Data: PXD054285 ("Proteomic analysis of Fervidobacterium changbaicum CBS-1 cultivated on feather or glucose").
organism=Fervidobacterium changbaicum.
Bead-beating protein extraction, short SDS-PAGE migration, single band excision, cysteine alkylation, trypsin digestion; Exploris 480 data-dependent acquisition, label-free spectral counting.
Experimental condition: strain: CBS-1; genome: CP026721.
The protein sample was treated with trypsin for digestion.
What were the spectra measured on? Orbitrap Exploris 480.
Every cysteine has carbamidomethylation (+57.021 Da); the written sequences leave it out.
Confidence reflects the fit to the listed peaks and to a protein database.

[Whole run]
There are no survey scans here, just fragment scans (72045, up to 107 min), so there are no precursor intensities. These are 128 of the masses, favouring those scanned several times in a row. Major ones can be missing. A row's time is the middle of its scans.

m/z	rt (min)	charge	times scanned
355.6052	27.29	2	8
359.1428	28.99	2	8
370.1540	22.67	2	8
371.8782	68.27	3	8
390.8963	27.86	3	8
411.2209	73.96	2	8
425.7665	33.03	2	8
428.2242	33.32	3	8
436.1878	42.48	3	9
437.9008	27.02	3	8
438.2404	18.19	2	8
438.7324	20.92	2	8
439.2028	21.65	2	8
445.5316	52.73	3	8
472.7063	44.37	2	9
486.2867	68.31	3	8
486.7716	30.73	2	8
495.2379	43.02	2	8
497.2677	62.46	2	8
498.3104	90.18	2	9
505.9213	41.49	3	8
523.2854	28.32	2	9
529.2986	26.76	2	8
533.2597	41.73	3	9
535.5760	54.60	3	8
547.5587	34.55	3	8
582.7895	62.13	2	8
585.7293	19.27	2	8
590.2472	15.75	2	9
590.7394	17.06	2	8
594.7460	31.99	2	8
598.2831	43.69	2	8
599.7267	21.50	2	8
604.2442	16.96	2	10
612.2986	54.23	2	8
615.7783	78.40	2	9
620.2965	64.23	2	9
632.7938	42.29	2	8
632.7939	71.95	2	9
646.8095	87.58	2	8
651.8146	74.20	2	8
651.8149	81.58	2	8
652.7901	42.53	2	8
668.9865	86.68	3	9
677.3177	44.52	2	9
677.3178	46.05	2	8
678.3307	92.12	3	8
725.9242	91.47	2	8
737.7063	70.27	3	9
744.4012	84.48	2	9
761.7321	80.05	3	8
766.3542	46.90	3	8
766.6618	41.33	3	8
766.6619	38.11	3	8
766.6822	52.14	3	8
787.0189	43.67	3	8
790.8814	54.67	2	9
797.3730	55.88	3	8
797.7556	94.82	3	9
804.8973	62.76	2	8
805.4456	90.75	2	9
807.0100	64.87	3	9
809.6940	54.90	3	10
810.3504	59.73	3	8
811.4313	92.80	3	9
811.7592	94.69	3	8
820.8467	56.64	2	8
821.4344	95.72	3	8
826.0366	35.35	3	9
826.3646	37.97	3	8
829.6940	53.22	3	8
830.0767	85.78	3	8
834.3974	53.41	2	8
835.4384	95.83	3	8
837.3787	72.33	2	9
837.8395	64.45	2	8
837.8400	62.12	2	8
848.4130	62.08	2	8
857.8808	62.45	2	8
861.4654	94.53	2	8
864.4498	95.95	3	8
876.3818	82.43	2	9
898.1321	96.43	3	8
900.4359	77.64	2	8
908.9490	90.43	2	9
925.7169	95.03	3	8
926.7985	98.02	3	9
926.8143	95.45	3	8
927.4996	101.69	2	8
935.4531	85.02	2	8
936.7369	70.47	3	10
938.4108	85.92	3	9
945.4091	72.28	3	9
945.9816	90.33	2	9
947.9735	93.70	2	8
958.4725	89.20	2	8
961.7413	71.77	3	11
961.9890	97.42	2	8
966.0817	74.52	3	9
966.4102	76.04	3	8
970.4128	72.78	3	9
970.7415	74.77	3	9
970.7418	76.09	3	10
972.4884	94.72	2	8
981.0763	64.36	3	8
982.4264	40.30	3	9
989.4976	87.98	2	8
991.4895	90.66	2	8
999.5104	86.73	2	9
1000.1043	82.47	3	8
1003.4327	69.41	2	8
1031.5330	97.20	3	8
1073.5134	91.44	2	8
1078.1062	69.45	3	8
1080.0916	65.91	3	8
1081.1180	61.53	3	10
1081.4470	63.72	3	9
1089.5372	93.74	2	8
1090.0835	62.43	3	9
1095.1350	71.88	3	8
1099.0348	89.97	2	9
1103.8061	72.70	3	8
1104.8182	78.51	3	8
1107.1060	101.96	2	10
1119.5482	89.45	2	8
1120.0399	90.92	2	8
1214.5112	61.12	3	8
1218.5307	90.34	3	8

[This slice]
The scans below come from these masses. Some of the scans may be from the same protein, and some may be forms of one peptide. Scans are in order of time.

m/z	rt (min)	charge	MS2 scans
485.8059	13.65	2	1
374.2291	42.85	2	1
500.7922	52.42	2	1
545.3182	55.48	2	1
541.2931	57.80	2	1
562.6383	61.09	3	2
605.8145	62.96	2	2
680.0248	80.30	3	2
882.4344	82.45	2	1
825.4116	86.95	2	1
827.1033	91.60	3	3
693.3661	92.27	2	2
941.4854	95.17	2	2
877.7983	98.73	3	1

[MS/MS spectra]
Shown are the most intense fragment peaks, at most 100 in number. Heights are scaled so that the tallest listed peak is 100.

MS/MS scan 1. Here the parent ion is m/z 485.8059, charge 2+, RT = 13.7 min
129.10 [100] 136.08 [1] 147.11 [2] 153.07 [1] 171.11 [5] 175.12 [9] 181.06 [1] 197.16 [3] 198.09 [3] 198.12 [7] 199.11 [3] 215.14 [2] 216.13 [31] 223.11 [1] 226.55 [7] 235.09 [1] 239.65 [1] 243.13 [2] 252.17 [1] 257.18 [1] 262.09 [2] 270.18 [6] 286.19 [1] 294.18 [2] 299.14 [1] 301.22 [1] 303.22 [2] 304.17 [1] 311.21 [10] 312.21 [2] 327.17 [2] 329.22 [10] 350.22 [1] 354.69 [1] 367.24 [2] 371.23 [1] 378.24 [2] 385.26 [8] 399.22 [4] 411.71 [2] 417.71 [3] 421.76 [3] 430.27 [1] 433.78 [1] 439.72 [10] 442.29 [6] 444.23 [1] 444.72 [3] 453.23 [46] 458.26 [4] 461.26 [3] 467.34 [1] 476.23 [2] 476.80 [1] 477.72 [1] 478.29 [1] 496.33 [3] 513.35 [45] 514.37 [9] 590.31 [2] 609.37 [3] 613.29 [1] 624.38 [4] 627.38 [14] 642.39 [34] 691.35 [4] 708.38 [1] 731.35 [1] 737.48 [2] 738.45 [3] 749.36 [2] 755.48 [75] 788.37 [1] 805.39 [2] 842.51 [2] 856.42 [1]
Peak identities: 147.11 y1 +K, 303.22 y2 +R, 513.35 y4 +PI, 257.18 y4^2+, 642.39 y5 +E, 755.48 y6 +L, 378.24 y6^2+, 442.29 y7^2+ +K, 216.13 b2 +SK, 329.22 b3 +L, 458.26 b4 +E, 129.10 y1-H2O, 286.19 y2-NH3, 496.33 y4-NH3, 624.38 y5-H2O, 738.45 y6-NH3, 433.78 y7-NH3^2+, 198.12 b2-H2O, 199.11 b2-NH3, 311.21 b3-H2O, 301.22 a3, 430.27 a4, 476.80 parent-H2O^2+, 215.14 int LE-CO, 243.13 int LE, 367.24 int PIR, 371.23 int KLE
Rank 1: SKLEPIRK
Match confidence: 0.99
Runners-up: none

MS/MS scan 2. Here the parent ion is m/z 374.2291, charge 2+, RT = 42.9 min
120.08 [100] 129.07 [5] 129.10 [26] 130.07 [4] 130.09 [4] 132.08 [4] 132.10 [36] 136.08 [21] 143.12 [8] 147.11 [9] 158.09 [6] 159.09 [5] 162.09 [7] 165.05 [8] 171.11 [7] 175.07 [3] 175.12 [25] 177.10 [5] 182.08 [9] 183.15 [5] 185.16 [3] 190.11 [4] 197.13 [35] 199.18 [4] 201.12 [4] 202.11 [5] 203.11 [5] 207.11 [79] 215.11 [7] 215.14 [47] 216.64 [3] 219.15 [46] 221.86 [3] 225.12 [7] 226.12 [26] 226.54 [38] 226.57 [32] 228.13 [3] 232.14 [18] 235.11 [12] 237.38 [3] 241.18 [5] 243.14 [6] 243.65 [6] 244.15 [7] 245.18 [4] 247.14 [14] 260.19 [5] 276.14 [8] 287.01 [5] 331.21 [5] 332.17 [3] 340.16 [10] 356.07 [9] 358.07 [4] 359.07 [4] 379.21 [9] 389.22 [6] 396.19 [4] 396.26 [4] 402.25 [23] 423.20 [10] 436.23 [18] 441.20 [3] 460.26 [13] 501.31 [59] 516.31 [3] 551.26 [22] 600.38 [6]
Peak identities: 175.12 y1 +R, 232.14 y2 +G, 331.21 y3 +V, 402.25 y4 +A, 501.31 y5 +V, 600.38 y6 +V, 247.14 b2 +FV, 158.09 y1-NH3, 215.11 y2-NH3, 219.15 a2, 228.13 int AVG, 120.08 F immonium
Rank 1: FVVAVGR
Match confidence: 0.99
Runners-up: none

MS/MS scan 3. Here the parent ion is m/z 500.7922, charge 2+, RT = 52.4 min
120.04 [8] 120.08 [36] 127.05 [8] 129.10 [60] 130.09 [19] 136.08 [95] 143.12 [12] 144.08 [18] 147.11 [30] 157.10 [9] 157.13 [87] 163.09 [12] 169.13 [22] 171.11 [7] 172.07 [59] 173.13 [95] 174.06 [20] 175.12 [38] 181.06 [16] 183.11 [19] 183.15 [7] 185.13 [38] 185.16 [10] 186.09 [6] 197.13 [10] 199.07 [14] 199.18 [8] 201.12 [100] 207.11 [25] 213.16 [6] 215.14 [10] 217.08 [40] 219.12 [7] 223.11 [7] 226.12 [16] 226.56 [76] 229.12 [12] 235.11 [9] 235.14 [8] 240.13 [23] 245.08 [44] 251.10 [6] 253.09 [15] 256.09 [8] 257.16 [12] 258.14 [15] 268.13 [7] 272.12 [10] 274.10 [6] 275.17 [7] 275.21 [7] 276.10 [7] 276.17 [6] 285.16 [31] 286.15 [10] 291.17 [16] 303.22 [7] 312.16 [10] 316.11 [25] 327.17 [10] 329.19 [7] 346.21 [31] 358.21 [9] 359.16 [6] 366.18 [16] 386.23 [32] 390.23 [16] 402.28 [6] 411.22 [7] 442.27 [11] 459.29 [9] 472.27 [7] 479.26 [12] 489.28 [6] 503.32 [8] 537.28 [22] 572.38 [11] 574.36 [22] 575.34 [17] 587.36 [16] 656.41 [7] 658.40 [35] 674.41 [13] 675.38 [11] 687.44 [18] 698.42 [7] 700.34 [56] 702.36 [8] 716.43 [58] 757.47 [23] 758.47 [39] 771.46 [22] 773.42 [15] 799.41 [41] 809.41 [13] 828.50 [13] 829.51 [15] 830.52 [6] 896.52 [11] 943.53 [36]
Peak identities: 147.11 y1 +K, 275.17 y2 +Q, 346.21 y3 +A, 459.29 y4 +I, 572.38 y5 +L, 716.43 y7 +GS, 829.51 y8 +L, 172.07 b2 +NG, 285.16 b3 +L, 129.10 y1-H2O, 130.09 y1-NH3, 258.14 y2-NH3, 329.19 y3-NH3, 442.27 y4-NH3, 698.42 y7-H2O, 268.13 b3-NH3, 144.08 a2, 257.16 a3
Rank 1: NGLGSLIAQK
Match confidence: 0.99
Runners-up: none

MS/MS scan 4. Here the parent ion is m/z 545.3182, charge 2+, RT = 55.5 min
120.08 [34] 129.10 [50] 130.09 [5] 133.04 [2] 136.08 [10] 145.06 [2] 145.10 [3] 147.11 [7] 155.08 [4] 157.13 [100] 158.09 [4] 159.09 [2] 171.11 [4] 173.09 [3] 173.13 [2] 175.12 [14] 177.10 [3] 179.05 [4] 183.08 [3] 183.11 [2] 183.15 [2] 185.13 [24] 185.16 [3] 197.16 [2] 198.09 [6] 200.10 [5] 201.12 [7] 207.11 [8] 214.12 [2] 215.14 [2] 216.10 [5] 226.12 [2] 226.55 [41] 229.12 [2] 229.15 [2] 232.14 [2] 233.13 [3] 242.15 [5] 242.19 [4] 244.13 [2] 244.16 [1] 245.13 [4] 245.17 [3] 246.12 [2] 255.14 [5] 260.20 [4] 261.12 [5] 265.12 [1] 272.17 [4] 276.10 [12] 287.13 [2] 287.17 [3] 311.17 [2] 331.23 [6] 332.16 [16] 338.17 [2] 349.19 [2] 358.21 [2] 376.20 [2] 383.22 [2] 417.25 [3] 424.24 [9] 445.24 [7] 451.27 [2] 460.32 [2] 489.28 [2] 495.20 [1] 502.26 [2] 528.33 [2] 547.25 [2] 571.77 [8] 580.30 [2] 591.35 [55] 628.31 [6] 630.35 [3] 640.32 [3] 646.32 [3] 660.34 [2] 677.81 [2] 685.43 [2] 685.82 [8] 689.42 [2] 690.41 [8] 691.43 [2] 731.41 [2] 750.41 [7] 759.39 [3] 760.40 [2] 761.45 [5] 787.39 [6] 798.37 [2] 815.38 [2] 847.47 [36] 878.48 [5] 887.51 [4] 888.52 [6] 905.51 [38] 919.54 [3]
Peak identities: 147.11 y1 +K, 260.20 y2 +L, 331.23 y3 +A, 591.35 y5 +PY, 690.41 y6 +V, 761.45 y7 +A, 905.51 y9 +GS, 185.13 b2 +AI, 242.15 b3 +G, 129.10 y1-H2O, 130.09 y1-NH3, 242.19 y2-H2O, 311.17 b4-H2O, 157.13 a2, 198.09 int GSA-H2O, 216.10 int GSA, 332.16 int PYA, 445.24 int PYAL, 136.08 Y immonium
Rank 1: AIGSAVPYALK
Match confidence: 0.99
Runners-up: none

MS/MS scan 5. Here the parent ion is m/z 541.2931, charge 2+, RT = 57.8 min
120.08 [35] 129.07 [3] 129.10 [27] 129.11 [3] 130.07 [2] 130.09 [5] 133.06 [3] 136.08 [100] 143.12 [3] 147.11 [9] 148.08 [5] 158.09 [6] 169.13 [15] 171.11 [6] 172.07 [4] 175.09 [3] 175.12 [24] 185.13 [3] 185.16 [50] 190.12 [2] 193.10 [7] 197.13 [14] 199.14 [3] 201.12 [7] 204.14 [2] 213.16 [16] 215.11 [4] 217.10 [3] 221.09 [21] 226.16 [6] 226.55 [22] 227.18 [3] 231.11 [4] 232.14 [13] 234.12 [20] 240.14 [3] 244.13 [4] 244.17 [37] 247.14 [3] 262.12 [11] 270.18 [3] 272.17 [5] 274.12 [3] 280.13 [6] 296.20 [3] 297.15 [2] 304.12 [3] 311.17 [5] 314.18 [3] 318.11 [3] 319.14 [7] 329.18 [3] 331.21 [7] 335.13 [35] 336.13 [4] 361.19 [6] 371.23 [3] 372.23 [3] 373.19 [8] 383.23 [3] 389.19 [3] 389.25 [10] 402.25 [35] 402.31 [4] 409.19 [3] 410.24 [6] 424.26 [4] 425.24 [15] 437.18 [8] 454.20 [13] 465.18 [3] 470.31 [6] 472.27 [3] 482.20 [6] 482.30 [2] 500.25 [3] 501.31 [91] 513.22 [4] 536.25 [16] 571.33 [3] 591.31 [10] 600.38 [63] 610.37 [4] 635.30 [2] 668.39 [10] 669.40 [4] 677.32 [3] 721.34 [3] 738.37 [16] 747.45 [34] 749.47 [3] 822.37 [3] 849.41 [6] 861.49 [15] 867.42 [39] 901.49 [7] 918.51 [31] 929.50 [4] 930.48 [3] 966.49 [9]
Relative to scan 2, the neutral mass is about 334.13 Da heavier. Recurring here: scan 2's y1, y2, y3, y4, y5 and y6.
Peak identities: 175.12 y1 +R, 232.14 y2 +G, 331.21 y3 +V, 402.25 y4 +A, 501.31 y5 +V, 600.38 y6 +V, 747.45 y7 +F, 861.49 y8 +N, 918.51 y9 +G, 221.09 b2 +YG, 335.13 b3 +N, 482.20 b4 +F, 158.09 y1-NH3, 215.11 y2-NH3, 314.18 y3-NH3, 901.49 y9-NH3, 318.11 b3-NH3, 193.10 a2, 454.20 a4, 143.12 int VA-CO, 171.11 int VA, 172.07 int GN, 199.14 int VV, 234.12 int NF-CO, 247.14 int FV, 262.12 int NF, 270.18 int VVA, 319.14 int GNF, 361.19 int NFV, 120.08 F immonium, 129.11 R immonium, 136.08 Y immonium
Rank 1: YGNFVVAVGR
Match confidence: 0.99
Runners-up: none

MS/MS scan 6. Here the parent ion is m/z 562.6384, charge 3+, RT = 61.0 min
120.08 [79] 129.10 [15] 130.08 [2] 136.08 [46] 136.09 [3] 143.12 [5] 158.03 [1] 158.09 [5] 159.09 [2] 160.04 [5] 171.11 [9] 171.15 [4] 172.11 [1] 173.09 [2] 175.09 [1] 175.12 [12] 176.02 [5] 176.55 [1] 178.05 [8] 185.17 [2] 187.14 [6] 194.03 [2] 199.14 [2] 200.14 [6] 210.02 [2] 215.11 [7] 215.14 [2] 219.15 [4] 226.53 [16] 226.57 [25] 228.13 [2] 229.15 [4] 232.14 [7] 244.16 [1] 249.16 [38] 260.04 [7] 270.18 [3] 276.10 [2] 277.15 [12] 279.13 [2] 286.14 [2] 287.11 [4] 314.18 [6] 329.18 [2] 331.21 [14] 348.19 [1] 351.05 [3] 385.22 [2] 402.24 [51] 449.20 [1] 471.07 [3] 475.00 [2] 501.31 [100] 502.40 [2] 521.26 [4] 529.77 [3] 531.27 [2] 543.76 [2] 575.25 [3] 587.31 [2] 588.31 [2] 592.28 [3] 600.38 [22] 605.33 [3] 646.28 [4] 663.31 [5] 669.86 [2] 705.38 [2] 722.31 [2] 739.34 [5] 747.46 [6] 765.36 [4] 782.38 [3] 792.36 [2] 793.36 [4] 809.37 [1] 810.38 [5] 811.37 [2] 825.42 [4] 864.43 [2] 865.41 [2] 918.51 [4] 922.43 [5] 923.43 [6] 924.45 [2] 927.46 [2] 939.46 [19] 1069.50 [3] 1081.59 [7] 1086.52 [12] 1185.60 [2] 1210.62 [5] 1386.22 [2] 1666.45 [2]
Against scan 5, the neutral mass is about 604.32 Da heavier. Shared peaks include that scan's y1, y2, y3, y4, y5, y6, y7 and y9. Shifted by that mass: scan 5's b2 to 825.42 (b7 here), b3 to 939.46 (b8 here), b4 to 1086.52 (b9 here).
Peak identities: 175.12 y1 +R, 232.14 y2 +G, 331.21 y3 +V, 402.24 y4 +A, 501.31 y5 +V, 600.38 y6 +V, 747.46 y7 +F, 918.51 y9 +GN, 1081.59 y10 +Y, 1210.62 y11 +E, 669.86 y12^2+ +K, 705.38 y13^2+ +A, 277.15 b2 +YI, 348.19 b3 +A, 605.33 b5 +KE, 825.42 b7 +YG, 939.46 b8 +N, 1086.52 b9 +F, 543.76 b9^2+, 158.09 y1-NH3, 215.11 y2-NH3, 314.18 y3-NH3, 385.22 y4-NH3, 587.31 b5-H2O, 588.31 b5-NH3, 922.43 b8-NH3, 1069.50 b9-NH3, 249.16 a2, 143.12 int VA-CO, 171.11 int VA, 171.15 int VV-CO, 199.14 int VV, 200.14 int AK, 228.13 int AVG, 270.18 int VVA, 329.18 int AKE, 120.08 F immonium, 136.08 Y immonium, 923.43 b8-NH3 isotope
Rank 1: YIAKEYGNFVVAVGR
Match confidence: 0.99
Runners-up: none

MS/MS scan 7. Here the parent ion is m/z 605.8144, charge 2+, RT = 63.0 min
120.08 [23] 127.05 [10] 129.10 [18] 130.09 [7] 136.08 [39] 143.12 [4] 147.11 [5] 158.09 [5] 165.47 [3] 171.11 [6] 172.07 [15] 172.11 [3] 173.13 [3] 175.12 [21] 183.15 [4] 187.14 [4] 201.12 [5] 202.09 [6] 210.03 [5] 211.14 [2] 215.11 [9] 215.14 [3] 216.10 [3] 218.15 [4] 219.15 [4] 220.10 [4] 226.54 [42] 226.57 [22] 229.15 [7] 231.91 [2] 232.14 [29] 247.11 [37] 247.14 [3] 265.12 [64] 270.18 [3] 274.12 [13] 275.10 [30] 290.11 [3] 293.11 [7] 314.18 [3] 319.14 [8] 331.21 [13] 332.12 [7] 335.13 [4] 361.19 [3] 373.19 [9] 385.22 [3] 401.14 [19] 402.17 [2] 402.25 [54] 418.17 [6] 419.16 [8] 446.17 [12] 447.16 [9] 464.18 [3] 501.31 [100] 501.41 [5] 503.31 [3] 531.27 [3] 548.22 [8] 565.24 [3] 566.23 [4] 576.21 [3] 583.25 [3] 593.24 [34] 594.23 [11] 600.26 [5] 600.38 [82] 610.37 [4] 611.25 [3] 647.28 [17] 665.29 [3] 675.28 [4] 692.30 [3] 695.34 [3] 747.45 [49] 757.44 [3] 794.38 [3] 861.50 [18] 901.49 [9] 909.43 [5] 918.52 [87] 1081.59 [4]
Relative to scan 5, the neutral mass is about 129.04 Da heavier. Shared peaks include scan 5's y1, y2, y3, y4, y5, y6, y7 and y9. Shifted by that mass: that scan's b3 to 464.18 (b4 here), b4 to 611.25 (b5 here).
Peak identities: 175.12 y1 +R, 232.14 y2 +G, 331.21 y3 +V, 402.25 y4 +A, 501.31 y5 +V, 600.38 y6 +V, 747.45 y7 +F, 918.52 y9 +GN, 293.11 b2 +EY, 464.18 b4 +GN, 611.25 b5 +F, 158.09 y1-NH3, 215.11 y2-NH3, 314.18 y3-NH3, 385.22 y4-NH3, 901.49 y9-NH3, 275.10 b2-H2O, 332.12 b3-H2O, 446.17 b4-H2O, 447.16 b4-NH3, 593.24 b5-H2O, 692.30 b6-H2O, 265.12 a2, 143.12 int VA-CO, 171.11 int VA, 172.07 int GN, 270.18 int VVA, 319.14 int GNF, 335.13 int YGN, 361.19 int NFV, 120.08 F immonium, 136.08 Y immonium
Rank 1: EYGNFVVAVGR
Match confidence: 0.99
Runners-up: none

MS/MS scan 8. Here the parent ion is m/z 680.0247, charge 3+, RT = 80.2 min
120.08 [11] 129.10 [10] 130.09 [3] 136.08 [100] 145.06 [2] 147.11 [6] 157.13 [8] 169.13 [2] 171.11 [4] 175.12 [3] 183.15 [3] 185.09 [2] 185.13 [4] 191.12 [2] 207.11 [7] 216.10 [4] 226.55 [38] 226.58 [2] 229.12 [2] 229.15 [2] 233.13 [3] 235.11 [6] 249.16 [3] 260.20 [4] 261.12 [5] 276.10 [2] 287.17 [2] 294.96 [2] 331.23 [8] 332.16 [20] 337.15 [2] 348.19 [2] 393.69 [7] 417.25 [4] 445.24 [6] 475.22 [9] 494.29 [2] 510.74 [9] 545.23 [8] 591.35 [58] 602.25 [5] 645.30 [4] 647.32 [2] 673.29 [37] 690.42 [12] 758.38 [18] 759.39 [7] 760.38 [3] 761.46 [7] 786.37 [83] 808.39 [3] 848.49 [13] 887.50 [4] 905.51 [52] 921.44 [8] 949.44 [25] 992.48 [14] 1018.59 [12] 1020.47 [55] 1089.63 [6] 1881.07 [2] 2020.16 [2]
Against scan 4, the neutral mass is about 948.43 Da heavier. The peaks in common include that scan's y1, y2, y3, y5, y6, y7 and y9.
Peak identities: 147.11 y1 +K, 260.20 y2 +L, 331.23 y3 +A, 494.29 y4 +Y, 591.35 y5 +P, 690.42 y6 +V, 761.46 y7 +A, 848.49 y8 +S, 905.51 y9 +G, 1018.59 y10 +I, 1089.63 y11 +A, 545.23 b5, 602.25 b6 +G, 673.29 b7 +A, 337.15 b7^2+, 786.37 b8 +I, 393.69 b8^2+, 949.44 b9 +Y, 475.22 b9^2+, 1020.47 b10 +A, 510.74 b10^2+, 129.10 y1-H2O, 130.09 y1-NH3, 887.50 y9-H2O, 758.38 a8, 921.44 a9, 992.48 a10, 145.06 int GS, 157.13 int AI-CO, 171.11 int IG, 185.13 int AI, 207.11 int YA-CO, 216.10 int GSA, 233.13 int PY-CO, 235.11 int YA, 261.12 int PY, 332.16 int PYA, 348.19 int AIY, 445.24 int PYAL, 136.08 Y immonium
Rank 1: RDGTDGAIYAIGSAVPYALK
Match confidence: 0.99
Runners-up: none

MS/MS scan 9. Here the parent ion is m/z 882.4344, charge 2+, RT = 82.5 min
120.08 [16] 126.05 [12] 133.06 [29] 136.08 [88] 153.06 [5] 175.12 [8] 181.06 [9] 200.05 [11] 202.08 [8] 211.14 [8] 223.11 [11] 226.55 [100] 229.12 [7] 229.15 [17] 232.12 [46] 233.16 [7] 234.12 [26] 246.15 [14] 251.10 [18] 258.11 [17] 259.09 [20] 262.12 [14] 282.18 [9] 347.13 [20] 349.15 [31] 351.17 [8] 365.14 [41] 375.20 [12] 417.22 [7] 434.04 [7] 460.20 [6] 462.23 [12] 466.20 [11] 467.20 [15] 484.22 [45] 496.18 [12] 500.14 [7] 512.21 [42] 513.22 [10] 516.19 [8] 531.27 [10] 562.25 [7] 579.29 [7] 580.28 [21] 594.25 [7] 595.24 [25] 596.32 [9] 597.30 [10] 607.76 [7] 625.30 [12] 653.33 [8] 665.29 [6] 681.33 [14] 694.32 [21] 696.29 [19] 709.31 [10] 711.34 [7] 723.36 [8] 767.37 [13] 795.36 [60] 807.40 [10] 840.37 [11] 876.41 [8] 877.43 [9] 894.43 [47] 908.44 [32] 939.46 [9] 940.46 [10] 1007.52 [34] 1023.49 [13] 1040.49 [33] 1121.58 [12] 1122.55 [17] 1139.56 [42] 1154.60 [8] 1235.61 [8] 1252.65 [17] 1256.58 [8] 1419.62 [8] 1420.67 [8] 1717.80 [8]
Peak identities: 133.06 y1 +N, 246.15 y2 +L, 596.32 y5 +HNV, 711.34 y6 +D, 840.37 y7 +E, 939.46 y8 +V, 1040.49 y9 +T, 1139.56 y10 +V, 1252.65 y11 +I, 251.10 b2 +YS, 365.14 b3 +N, 512.21 b4 +F, 625.30 b5 +I, 229.12 y2-NH3, 579.29 y5-NH3, 694.32 y6-NH3, 1023.49 y9-NH3, 1122.55 y10-NH3, 1235.61 y11-NH3, 347.13 b3-H2O, 807.40 b7-H2O, 223.11 a2, 484.22 a4, 597.30 a5, 349.15 int SNF, 375.20 int NFI, 462.23 int SNFI, 466.20 int DHNV, 496.18 int EDHN, 120.08 F immonium, 136.08 Y immonium, 940.46 y8 isotope
Rank 1: YSNFIVTVEDHNVLN
Match confidence: 0.99
Runners-up: none

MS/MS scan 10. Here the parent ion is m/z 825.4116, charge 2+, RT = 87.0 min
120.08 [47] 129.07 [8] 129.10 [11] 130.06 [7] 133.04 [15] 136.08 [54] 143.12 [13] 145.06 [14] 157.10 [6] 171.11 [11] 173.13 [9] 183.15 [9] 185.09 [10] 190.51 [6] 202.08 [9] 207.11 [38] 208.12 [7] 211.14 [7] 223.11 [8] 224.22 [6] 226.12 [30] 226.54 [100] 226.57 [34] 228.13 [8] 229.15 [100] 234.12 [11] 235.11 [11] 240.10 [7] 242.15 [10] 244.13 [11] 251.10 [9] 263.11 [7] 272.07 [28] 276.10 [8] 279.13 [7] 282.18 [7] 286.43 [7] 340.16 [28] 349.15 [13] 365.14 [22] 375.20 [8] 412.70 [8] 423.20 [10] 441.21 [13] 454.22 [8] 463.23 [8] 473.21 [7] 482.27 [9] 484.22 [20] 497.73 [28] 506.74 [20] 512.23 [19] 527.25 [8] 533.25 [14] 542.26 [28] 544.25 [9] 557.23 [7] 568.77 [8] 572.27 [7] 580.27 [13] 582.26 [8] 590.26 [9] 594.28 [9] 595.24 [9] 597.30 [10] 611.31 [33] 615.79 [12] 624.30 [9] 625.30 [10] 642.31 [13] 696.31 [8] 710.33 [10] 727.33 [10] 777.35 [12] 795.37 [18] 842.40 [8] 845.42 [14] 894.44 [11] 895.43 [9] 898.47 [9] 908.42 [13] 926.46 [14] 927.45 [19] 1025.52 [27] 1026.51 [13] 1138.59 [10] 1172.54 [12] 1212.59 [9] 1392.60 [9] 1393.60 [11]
Relative to scan 9, this peptide measures about 114.05 Da lighter. The peaks in common include scan 9's b2, b3 and b5. Shifted by that mass: scan 9's y5 to 482.27 (y4 here), y6 to 597.30 (y5 here), y9 to 926.46 (y8 here), y10 to 1025.52 (y9 here), y11 to 1138.59 (y10 here).
Peak identities: 482.27 y4, 597.30 y5 +D, 926.46 y8 +TVE, 1025.52 y9 +V, 1138.59 y10 +I, 251.10 b2 +YS, 365.14 b3 +N, 625.30 b5 +FI, 710.33 b12^2+, 580.27 y5-NH3, 223.11 a2, 120.08 F immonium, 136.08 Y immonium
Rank 1: YSNFIVTVEDHNVL
Match confidence: 0.90
Runners-up: none

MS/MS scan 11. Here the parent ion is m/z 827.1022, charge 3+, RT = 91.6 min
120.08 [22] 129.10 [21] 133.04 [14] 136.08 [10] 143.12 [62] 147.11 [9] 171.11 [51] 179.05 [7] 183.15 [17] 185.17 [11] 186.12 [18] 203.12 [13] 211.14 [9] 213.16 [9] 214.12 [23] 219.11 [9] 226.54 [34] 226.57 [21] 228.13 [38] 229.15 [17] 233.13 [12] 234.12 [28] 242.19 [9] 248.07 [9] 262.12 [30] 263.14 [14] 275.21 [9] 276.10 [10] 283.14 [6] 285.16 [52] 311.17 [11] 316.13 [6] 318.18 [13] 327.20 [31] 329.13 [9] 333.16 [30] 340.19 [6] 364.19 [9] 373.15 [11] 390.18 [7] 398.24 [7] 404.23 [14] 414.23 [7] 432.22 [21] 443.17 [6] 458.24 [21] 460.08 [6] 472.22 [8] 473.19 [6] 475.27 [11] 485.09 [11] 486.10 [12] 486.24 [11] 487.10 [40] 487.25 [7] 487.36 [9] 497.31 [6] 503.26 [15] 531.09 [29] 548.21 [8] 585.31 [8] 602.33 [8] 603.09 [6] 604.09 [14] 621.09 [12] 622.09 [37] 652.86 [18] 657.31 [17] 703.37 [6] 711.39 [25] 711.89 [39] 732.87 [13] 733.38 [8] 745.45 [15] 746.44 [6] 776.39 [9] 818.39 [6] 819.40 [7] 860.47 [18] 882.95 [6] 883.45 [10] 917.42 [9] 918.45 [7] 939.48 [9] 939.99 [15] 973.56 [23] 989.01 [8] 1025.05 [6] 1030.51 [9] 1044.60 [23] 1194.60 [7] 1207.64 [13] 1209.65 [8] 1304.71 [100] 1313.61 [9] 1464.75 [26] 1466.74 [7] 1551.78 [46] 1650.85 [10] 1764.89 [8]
Peak identities: 147.11 y1 +K, 275.21 y2 +K, 487.36 y4 +VL, 745.45 y6 +EE, 860.47 y7 +D, 973.56 y8 +L, 1044.60 y9 +A, 1207.64 y10 +Y, 1304.71 y11 +P, 652.86 y11^2+, 1464.75 y12 +C, 732.87 y12^2+, 1551.78 y13 +S, 776.39 y13^2+, 1650.85 y14 +V, 1764.89 y15 +N, 882.95 y15^2+, 939.48 y16^2+ +I, 989.01 y17^2+ +V, 171.11 b2 +GL, 285.16 b3 +N, 432.22 b4 +F, 503.26 b5 +A, 602.33 b6 +V, 129.10 y1-H2O, 486.24 b5-NH3, 585.31 b6-NH3, 143.12 a2, 475.27 a5, 318.18 int FAV, 327.20 int VIN, 333.16 int NFA, 398.24 int AVIN, 414.23 int INVS, 473.19 int DEEV, 120.08 F immonium, 133.04 C(cam) immonium, 136.08 Y immonium, 883.45 y15^2+ isotope, 939.99 y16^2+ isotope
Rank 1: GLNFAVINVSCPYALDEEVLKK
Match confidence: 0.99
Runners-up: none

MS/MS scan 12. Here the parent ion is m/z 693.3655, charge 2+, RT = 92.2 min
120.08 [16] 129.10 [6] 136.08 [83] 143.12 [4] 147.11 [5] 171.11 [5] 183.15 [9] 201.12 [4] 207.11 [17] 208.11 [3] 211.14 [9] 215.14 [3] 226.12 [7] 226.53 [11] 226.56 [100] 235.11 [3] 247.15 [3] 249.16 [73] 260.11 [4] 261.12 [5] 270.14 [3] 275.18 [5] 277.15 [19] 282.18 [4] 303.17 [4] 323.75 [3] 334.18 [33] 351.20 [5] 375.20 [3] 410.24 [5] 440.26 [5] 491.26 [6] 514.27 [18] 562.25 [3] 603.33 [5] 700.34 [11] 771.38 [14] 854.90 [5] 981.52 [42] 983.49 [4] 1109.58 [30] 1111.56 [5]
Peak identities: 147.11 y1 +K, 351.20 y3 +GF, 514.27 y4 +Y, 700.34 y5 +W, 771.38 y6 +A, 981.52 y8 +PL, 491.26 y8^2+, 1109.58 y10 +GA, 277.15 b2 +YI, 334.18 b3 +G, 129.10 y1-H2O, 603.33 y11-NH3^2+, 249.16 a2, 143.12 int IG-CO, 171.11 int IG, 183.15 int PL-CO, 211.14 int PL, 226.12 int GAP, 282.18 int APL, 120.08 F immonium, 136.08 Y immonium
Rank 1: YIGAPLAWYGFK
Match confidence: 0.99
Runners-up: none

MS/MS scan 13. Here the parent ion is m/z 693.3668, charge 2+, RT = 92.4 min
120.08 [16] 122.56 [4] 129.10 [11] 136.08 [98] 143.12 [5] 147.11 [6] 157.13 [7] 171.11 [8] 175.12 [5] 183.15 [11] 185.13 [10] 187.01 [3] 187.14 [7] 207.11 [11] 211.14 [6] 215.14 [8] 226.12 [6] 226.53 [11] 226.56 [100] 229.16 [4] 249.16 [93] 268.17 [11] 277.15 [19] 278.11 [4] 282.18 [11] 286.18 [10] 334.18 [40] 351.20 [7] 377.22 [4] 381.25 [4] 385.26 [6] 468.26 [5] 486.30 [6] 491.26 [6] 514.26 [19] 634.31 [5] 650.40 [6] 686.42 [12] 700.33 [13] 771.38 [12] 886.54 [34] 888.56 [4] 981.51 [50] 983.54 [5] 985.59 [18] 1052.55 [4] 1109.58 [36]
Same precursor as scan 12 and at about the same time. The peaks in common include that scan's y1, y3, y4, y5, y6, y8, y8^2+ and y10.
Peak identities: 147.11 y1 +K, 351.20 y3 +GF, 514.26 y4 +Y, 700.33 y5 +W, 771.38 y6 +A, 981.51 y8 +PL, 491.26 y8^2+, 1052.55 y9 +A, 1109.58 y10 +G, 277.15 b2 +YI, 334.18 b3 +G, 129.10 y1-H2O, 249.16 a2, 143.12 int IG-CO, 157.13 int LA-CO, 171.11 int IG, 183.15 int PL-CO, 185.13 int LA, 211.14 int PL, 226.12 int GAP, 282.18 int APL, 120.08 F immonium, 136.08 Y immonium
Rank 1: YIGAPLAWYGFK
Match confidence: 0.99
Runners-up: none

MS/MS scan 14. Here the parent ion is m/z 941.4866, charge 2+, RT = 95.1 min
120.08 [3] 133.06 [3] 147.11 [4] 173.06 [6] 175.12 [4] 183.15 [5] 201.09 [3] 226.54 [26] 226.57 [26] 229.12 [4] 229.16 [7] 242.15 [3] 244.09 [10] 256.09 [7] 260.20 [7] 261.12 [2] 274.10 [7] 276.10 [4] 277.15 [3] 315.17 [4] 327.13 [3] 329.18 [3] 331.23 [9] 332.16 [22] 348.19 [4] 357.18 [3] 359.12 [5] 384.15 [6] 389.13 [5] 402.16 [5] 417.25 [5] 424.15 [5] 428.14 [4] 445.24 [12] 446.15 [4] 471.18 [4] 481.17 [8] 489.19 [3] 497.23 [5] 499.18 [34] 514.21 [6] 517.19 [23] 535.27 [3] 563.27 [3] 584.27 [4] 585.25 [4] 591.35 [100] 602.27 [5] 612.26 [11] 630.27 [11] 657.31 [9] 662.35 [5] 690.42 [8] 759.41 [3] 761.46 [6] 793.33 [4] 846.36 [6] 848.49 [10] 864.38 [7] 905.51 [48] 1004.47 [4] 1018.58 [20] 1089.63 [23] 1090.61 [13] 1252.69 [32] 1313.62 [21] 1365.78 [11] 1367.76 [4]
Against scan 8, the neutral mass is about 156.09 Da lighter. Shared peaks include scan 8's y3, y5, y6, y7, y8, y9, y10 and y11. Moved by the same mass: scan 8's b5 to 389.13 (b4 here), b6 to 446.15 (b5 here), b7 to 517.19 (b6 here), b8 to 630.27 (b7 here), b9 to 793.33 (b8 here).
Peak identities: 147.11 y1 +K, 260.20 y2 +L, 331.23 y3 +A, 591.35 y5 +PY, 690.42 y6 +V, 761.46 y7 +A, 848.49 y8 +S, 905.51 y9 +G, 1018.58 y10 +I, 1089.63 y11 +A, 1252.69 y12 +Y, 1365.78 y13 +I, 173.06 b2 +DG, 274.10 b3 +T, 389.13 b4 +D, 446.15 b5 +G, 517.19 b6 +A, 630.27 b7 +I, 793.33 b8 +Y, 864.38 b9 +A, 256.09 b3-H2O, 428.14 b5-H2O, 499.18 b6-H2O, 612.26 b7-H2O, 846.36 b9-H2O, 242.15 int GAI, 244.09 int DGA, 261.12 int PY, 277.15 int IY, 315.17 int GSAV, 329.18 int AIGS, 332.16 int PYA, 348.19 int AIY, 357.18 int DGAI, 445.24 int PYAL
Rank 1: DGTDGAIYAIGSAVPYALK
Match confidence: 0.99
Runners-up: none

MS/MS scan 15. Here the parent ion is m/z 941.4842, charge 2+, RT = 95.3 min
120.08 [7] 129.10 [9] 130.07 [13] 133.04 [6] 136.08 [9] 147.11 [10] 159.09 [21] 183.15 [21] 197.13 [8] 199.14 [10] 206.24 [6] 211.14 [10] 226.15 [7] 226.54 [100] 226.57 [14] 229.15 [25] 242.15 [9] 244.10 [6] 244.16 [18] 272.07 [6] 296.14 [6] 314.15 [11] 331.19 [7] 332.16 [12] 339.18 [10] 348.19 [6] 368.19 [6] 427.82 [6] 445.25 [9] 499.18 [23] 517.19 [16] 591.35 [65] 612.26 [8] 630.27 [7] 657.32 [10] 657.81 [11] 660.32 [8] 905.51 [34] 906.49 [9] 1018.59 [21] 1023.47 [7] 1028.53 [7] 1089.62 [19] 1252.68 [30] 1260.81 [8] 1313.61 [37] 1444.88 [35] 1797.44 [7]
The same precursor as scan 14 and at about the same time. Shared peaks include scan 14's b6, b7, y1, y5, y9, y10, y11 and y12.
Peak identities: 147.11 y1 +K, 591.35 y5, 905.51 y9, 1018.59 y10 +I, 1089.62 y11 +A, 1252.68 y12 +Y, 517.19 b6, 630.27 b7 +I, 129.10 y1-H2O, 499.18 b6-H2O, 612.26 b7-H2O, 242.15 int GAI, 332.16 int PYA, 348.19 int AIY, 445.25 int PYAL, 136.08 Y immonium
Rank 1: DGTDGAIYAIGSAVPYALK
Match confidence: 0.90
Runners-up: none

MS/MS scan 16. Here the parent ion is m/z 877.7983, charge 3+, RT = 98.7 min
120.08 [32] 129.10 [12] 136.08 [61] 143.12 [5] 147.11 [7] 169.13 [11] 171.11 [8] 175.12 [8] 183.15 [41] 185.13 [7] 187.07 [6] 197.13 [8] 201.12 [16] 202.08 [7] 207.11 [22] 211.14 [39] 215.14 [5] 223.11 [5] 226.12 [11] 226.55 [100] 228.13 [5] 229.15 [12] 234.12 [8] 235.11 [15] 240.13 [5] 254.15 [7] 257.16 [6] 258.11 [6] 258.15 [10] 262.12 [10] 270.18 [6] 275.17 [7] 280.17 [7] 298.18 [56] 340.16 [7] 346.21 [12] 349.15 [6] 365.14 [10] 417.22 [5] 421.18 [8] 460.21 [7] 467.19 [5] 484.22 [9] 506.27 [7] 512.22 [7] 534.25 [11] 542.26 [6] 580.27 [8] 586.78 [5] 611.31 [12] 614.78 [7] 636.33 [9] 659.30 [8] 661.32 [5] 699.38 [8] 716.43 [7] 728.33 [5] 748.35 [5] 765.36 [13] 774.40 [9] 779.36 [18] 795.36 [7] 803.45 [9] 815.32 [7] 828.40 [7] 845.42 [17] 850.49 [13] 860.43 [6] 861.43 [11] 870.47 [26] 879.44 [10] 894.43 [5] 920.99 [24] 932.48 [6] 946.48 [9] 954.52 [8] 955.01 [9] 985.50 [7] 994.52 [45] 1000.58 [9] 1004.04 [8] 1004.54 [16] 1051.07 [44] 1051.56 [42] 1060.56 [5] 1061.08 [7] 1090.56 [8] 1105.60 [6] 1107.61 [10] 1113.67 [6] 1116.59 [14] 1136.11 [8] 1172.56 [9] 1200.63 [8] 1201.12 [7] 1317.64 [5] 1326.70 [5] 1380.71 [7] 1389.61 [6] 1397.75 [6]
Against scan 9, the neutral mass is about 867.52 Da heavier. Recurring here: scan 9's b3. Moved by the same mass: scan 9's y1 to 1000.58 (y10 here), y2 to 1113.67 (y11 here).
Peak identities: 147.11 y1 +K, 275.17 y2 +Q, 346.21 y3 +A, 716.43 y7, 1000.58 y10 +NGL, 1113.67 y11 +L, 954.52 y18^2+, 1004.04 y19^2+ +V, 365.14 b3 +YSN, 129.10 y1-H2O, 257.16 y2-H2O, 258.15 y2-NH3, 223.11 a2, 120.08 F immonium, 136.08 Y immonium, 1004.54 y19^2+ isotope
Rank 1: YSNFIVTVEDHNVLNGLGSLIAQK
Match confidence: 0.90
Runners-up: none

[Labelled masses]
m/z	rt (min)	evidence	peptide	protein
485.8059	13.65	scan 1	SKLEPIRK	Transketolase (A0AAE5XBJ7)
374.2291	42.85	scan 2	FVVAVGR	Transketolase (A0AAE5XBJ7)
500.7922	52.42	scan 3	NGLGSLIAQK	Transketolase (A0AAE5XBJ7)
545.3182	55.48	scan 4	AIGSAVPYALK	Transketolase (A0AAE5XBJ7)
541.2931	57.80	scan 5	YGNFVVAVGR	Transketolase (A0AAE5XBJ7)
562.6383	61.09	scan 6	YIAKEYGNFVVAVGR	Transketolase (A0AAE5XBJ7)
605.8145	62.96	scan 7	EYGNFVVAVGR	Transketolase (A0AAE5XBJ7)
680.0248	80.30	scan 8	RDGTDGAIYAIGSAVPYALK	Transketolase (A0AAE5XBJ7)
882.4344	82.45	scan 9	YSNFIVTVEDHNVLN	Transketolase (A0AAE5XBJ7)
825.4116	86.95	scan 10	YSNFIVTVEDHNVL	Transketolase (A0AAE5XBJ7)
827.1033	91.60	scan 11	GLNFAVINVSCPYALDEEVLKK	Transketolase (A0AAE5XBJ7)
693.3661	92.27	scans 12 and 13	YIGAPLAWYGFK	Transketolase (A0AAE5XBJ7)
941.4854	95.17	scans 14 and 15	DGTDGAIYAIGSAVPYALK	Transketolase (A0AAE5XBJ7)
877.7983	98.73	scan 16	YSNFIVTVEDHNVLNGLGSLIAQK	Transketolase (A0AAE5XBJ7)

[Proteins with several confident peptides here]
- Scans 1, 2, 3, 4, 5, 6, 7, 8, 9, 10, 11, 12, 13, 14, 15 and 16: 14 peptides of Transketolase (CBS1_07350, A0AAE5XBJ7). These scans cover residues 429-440, 456-478, 500-519 and 528-573 of its 621 residues.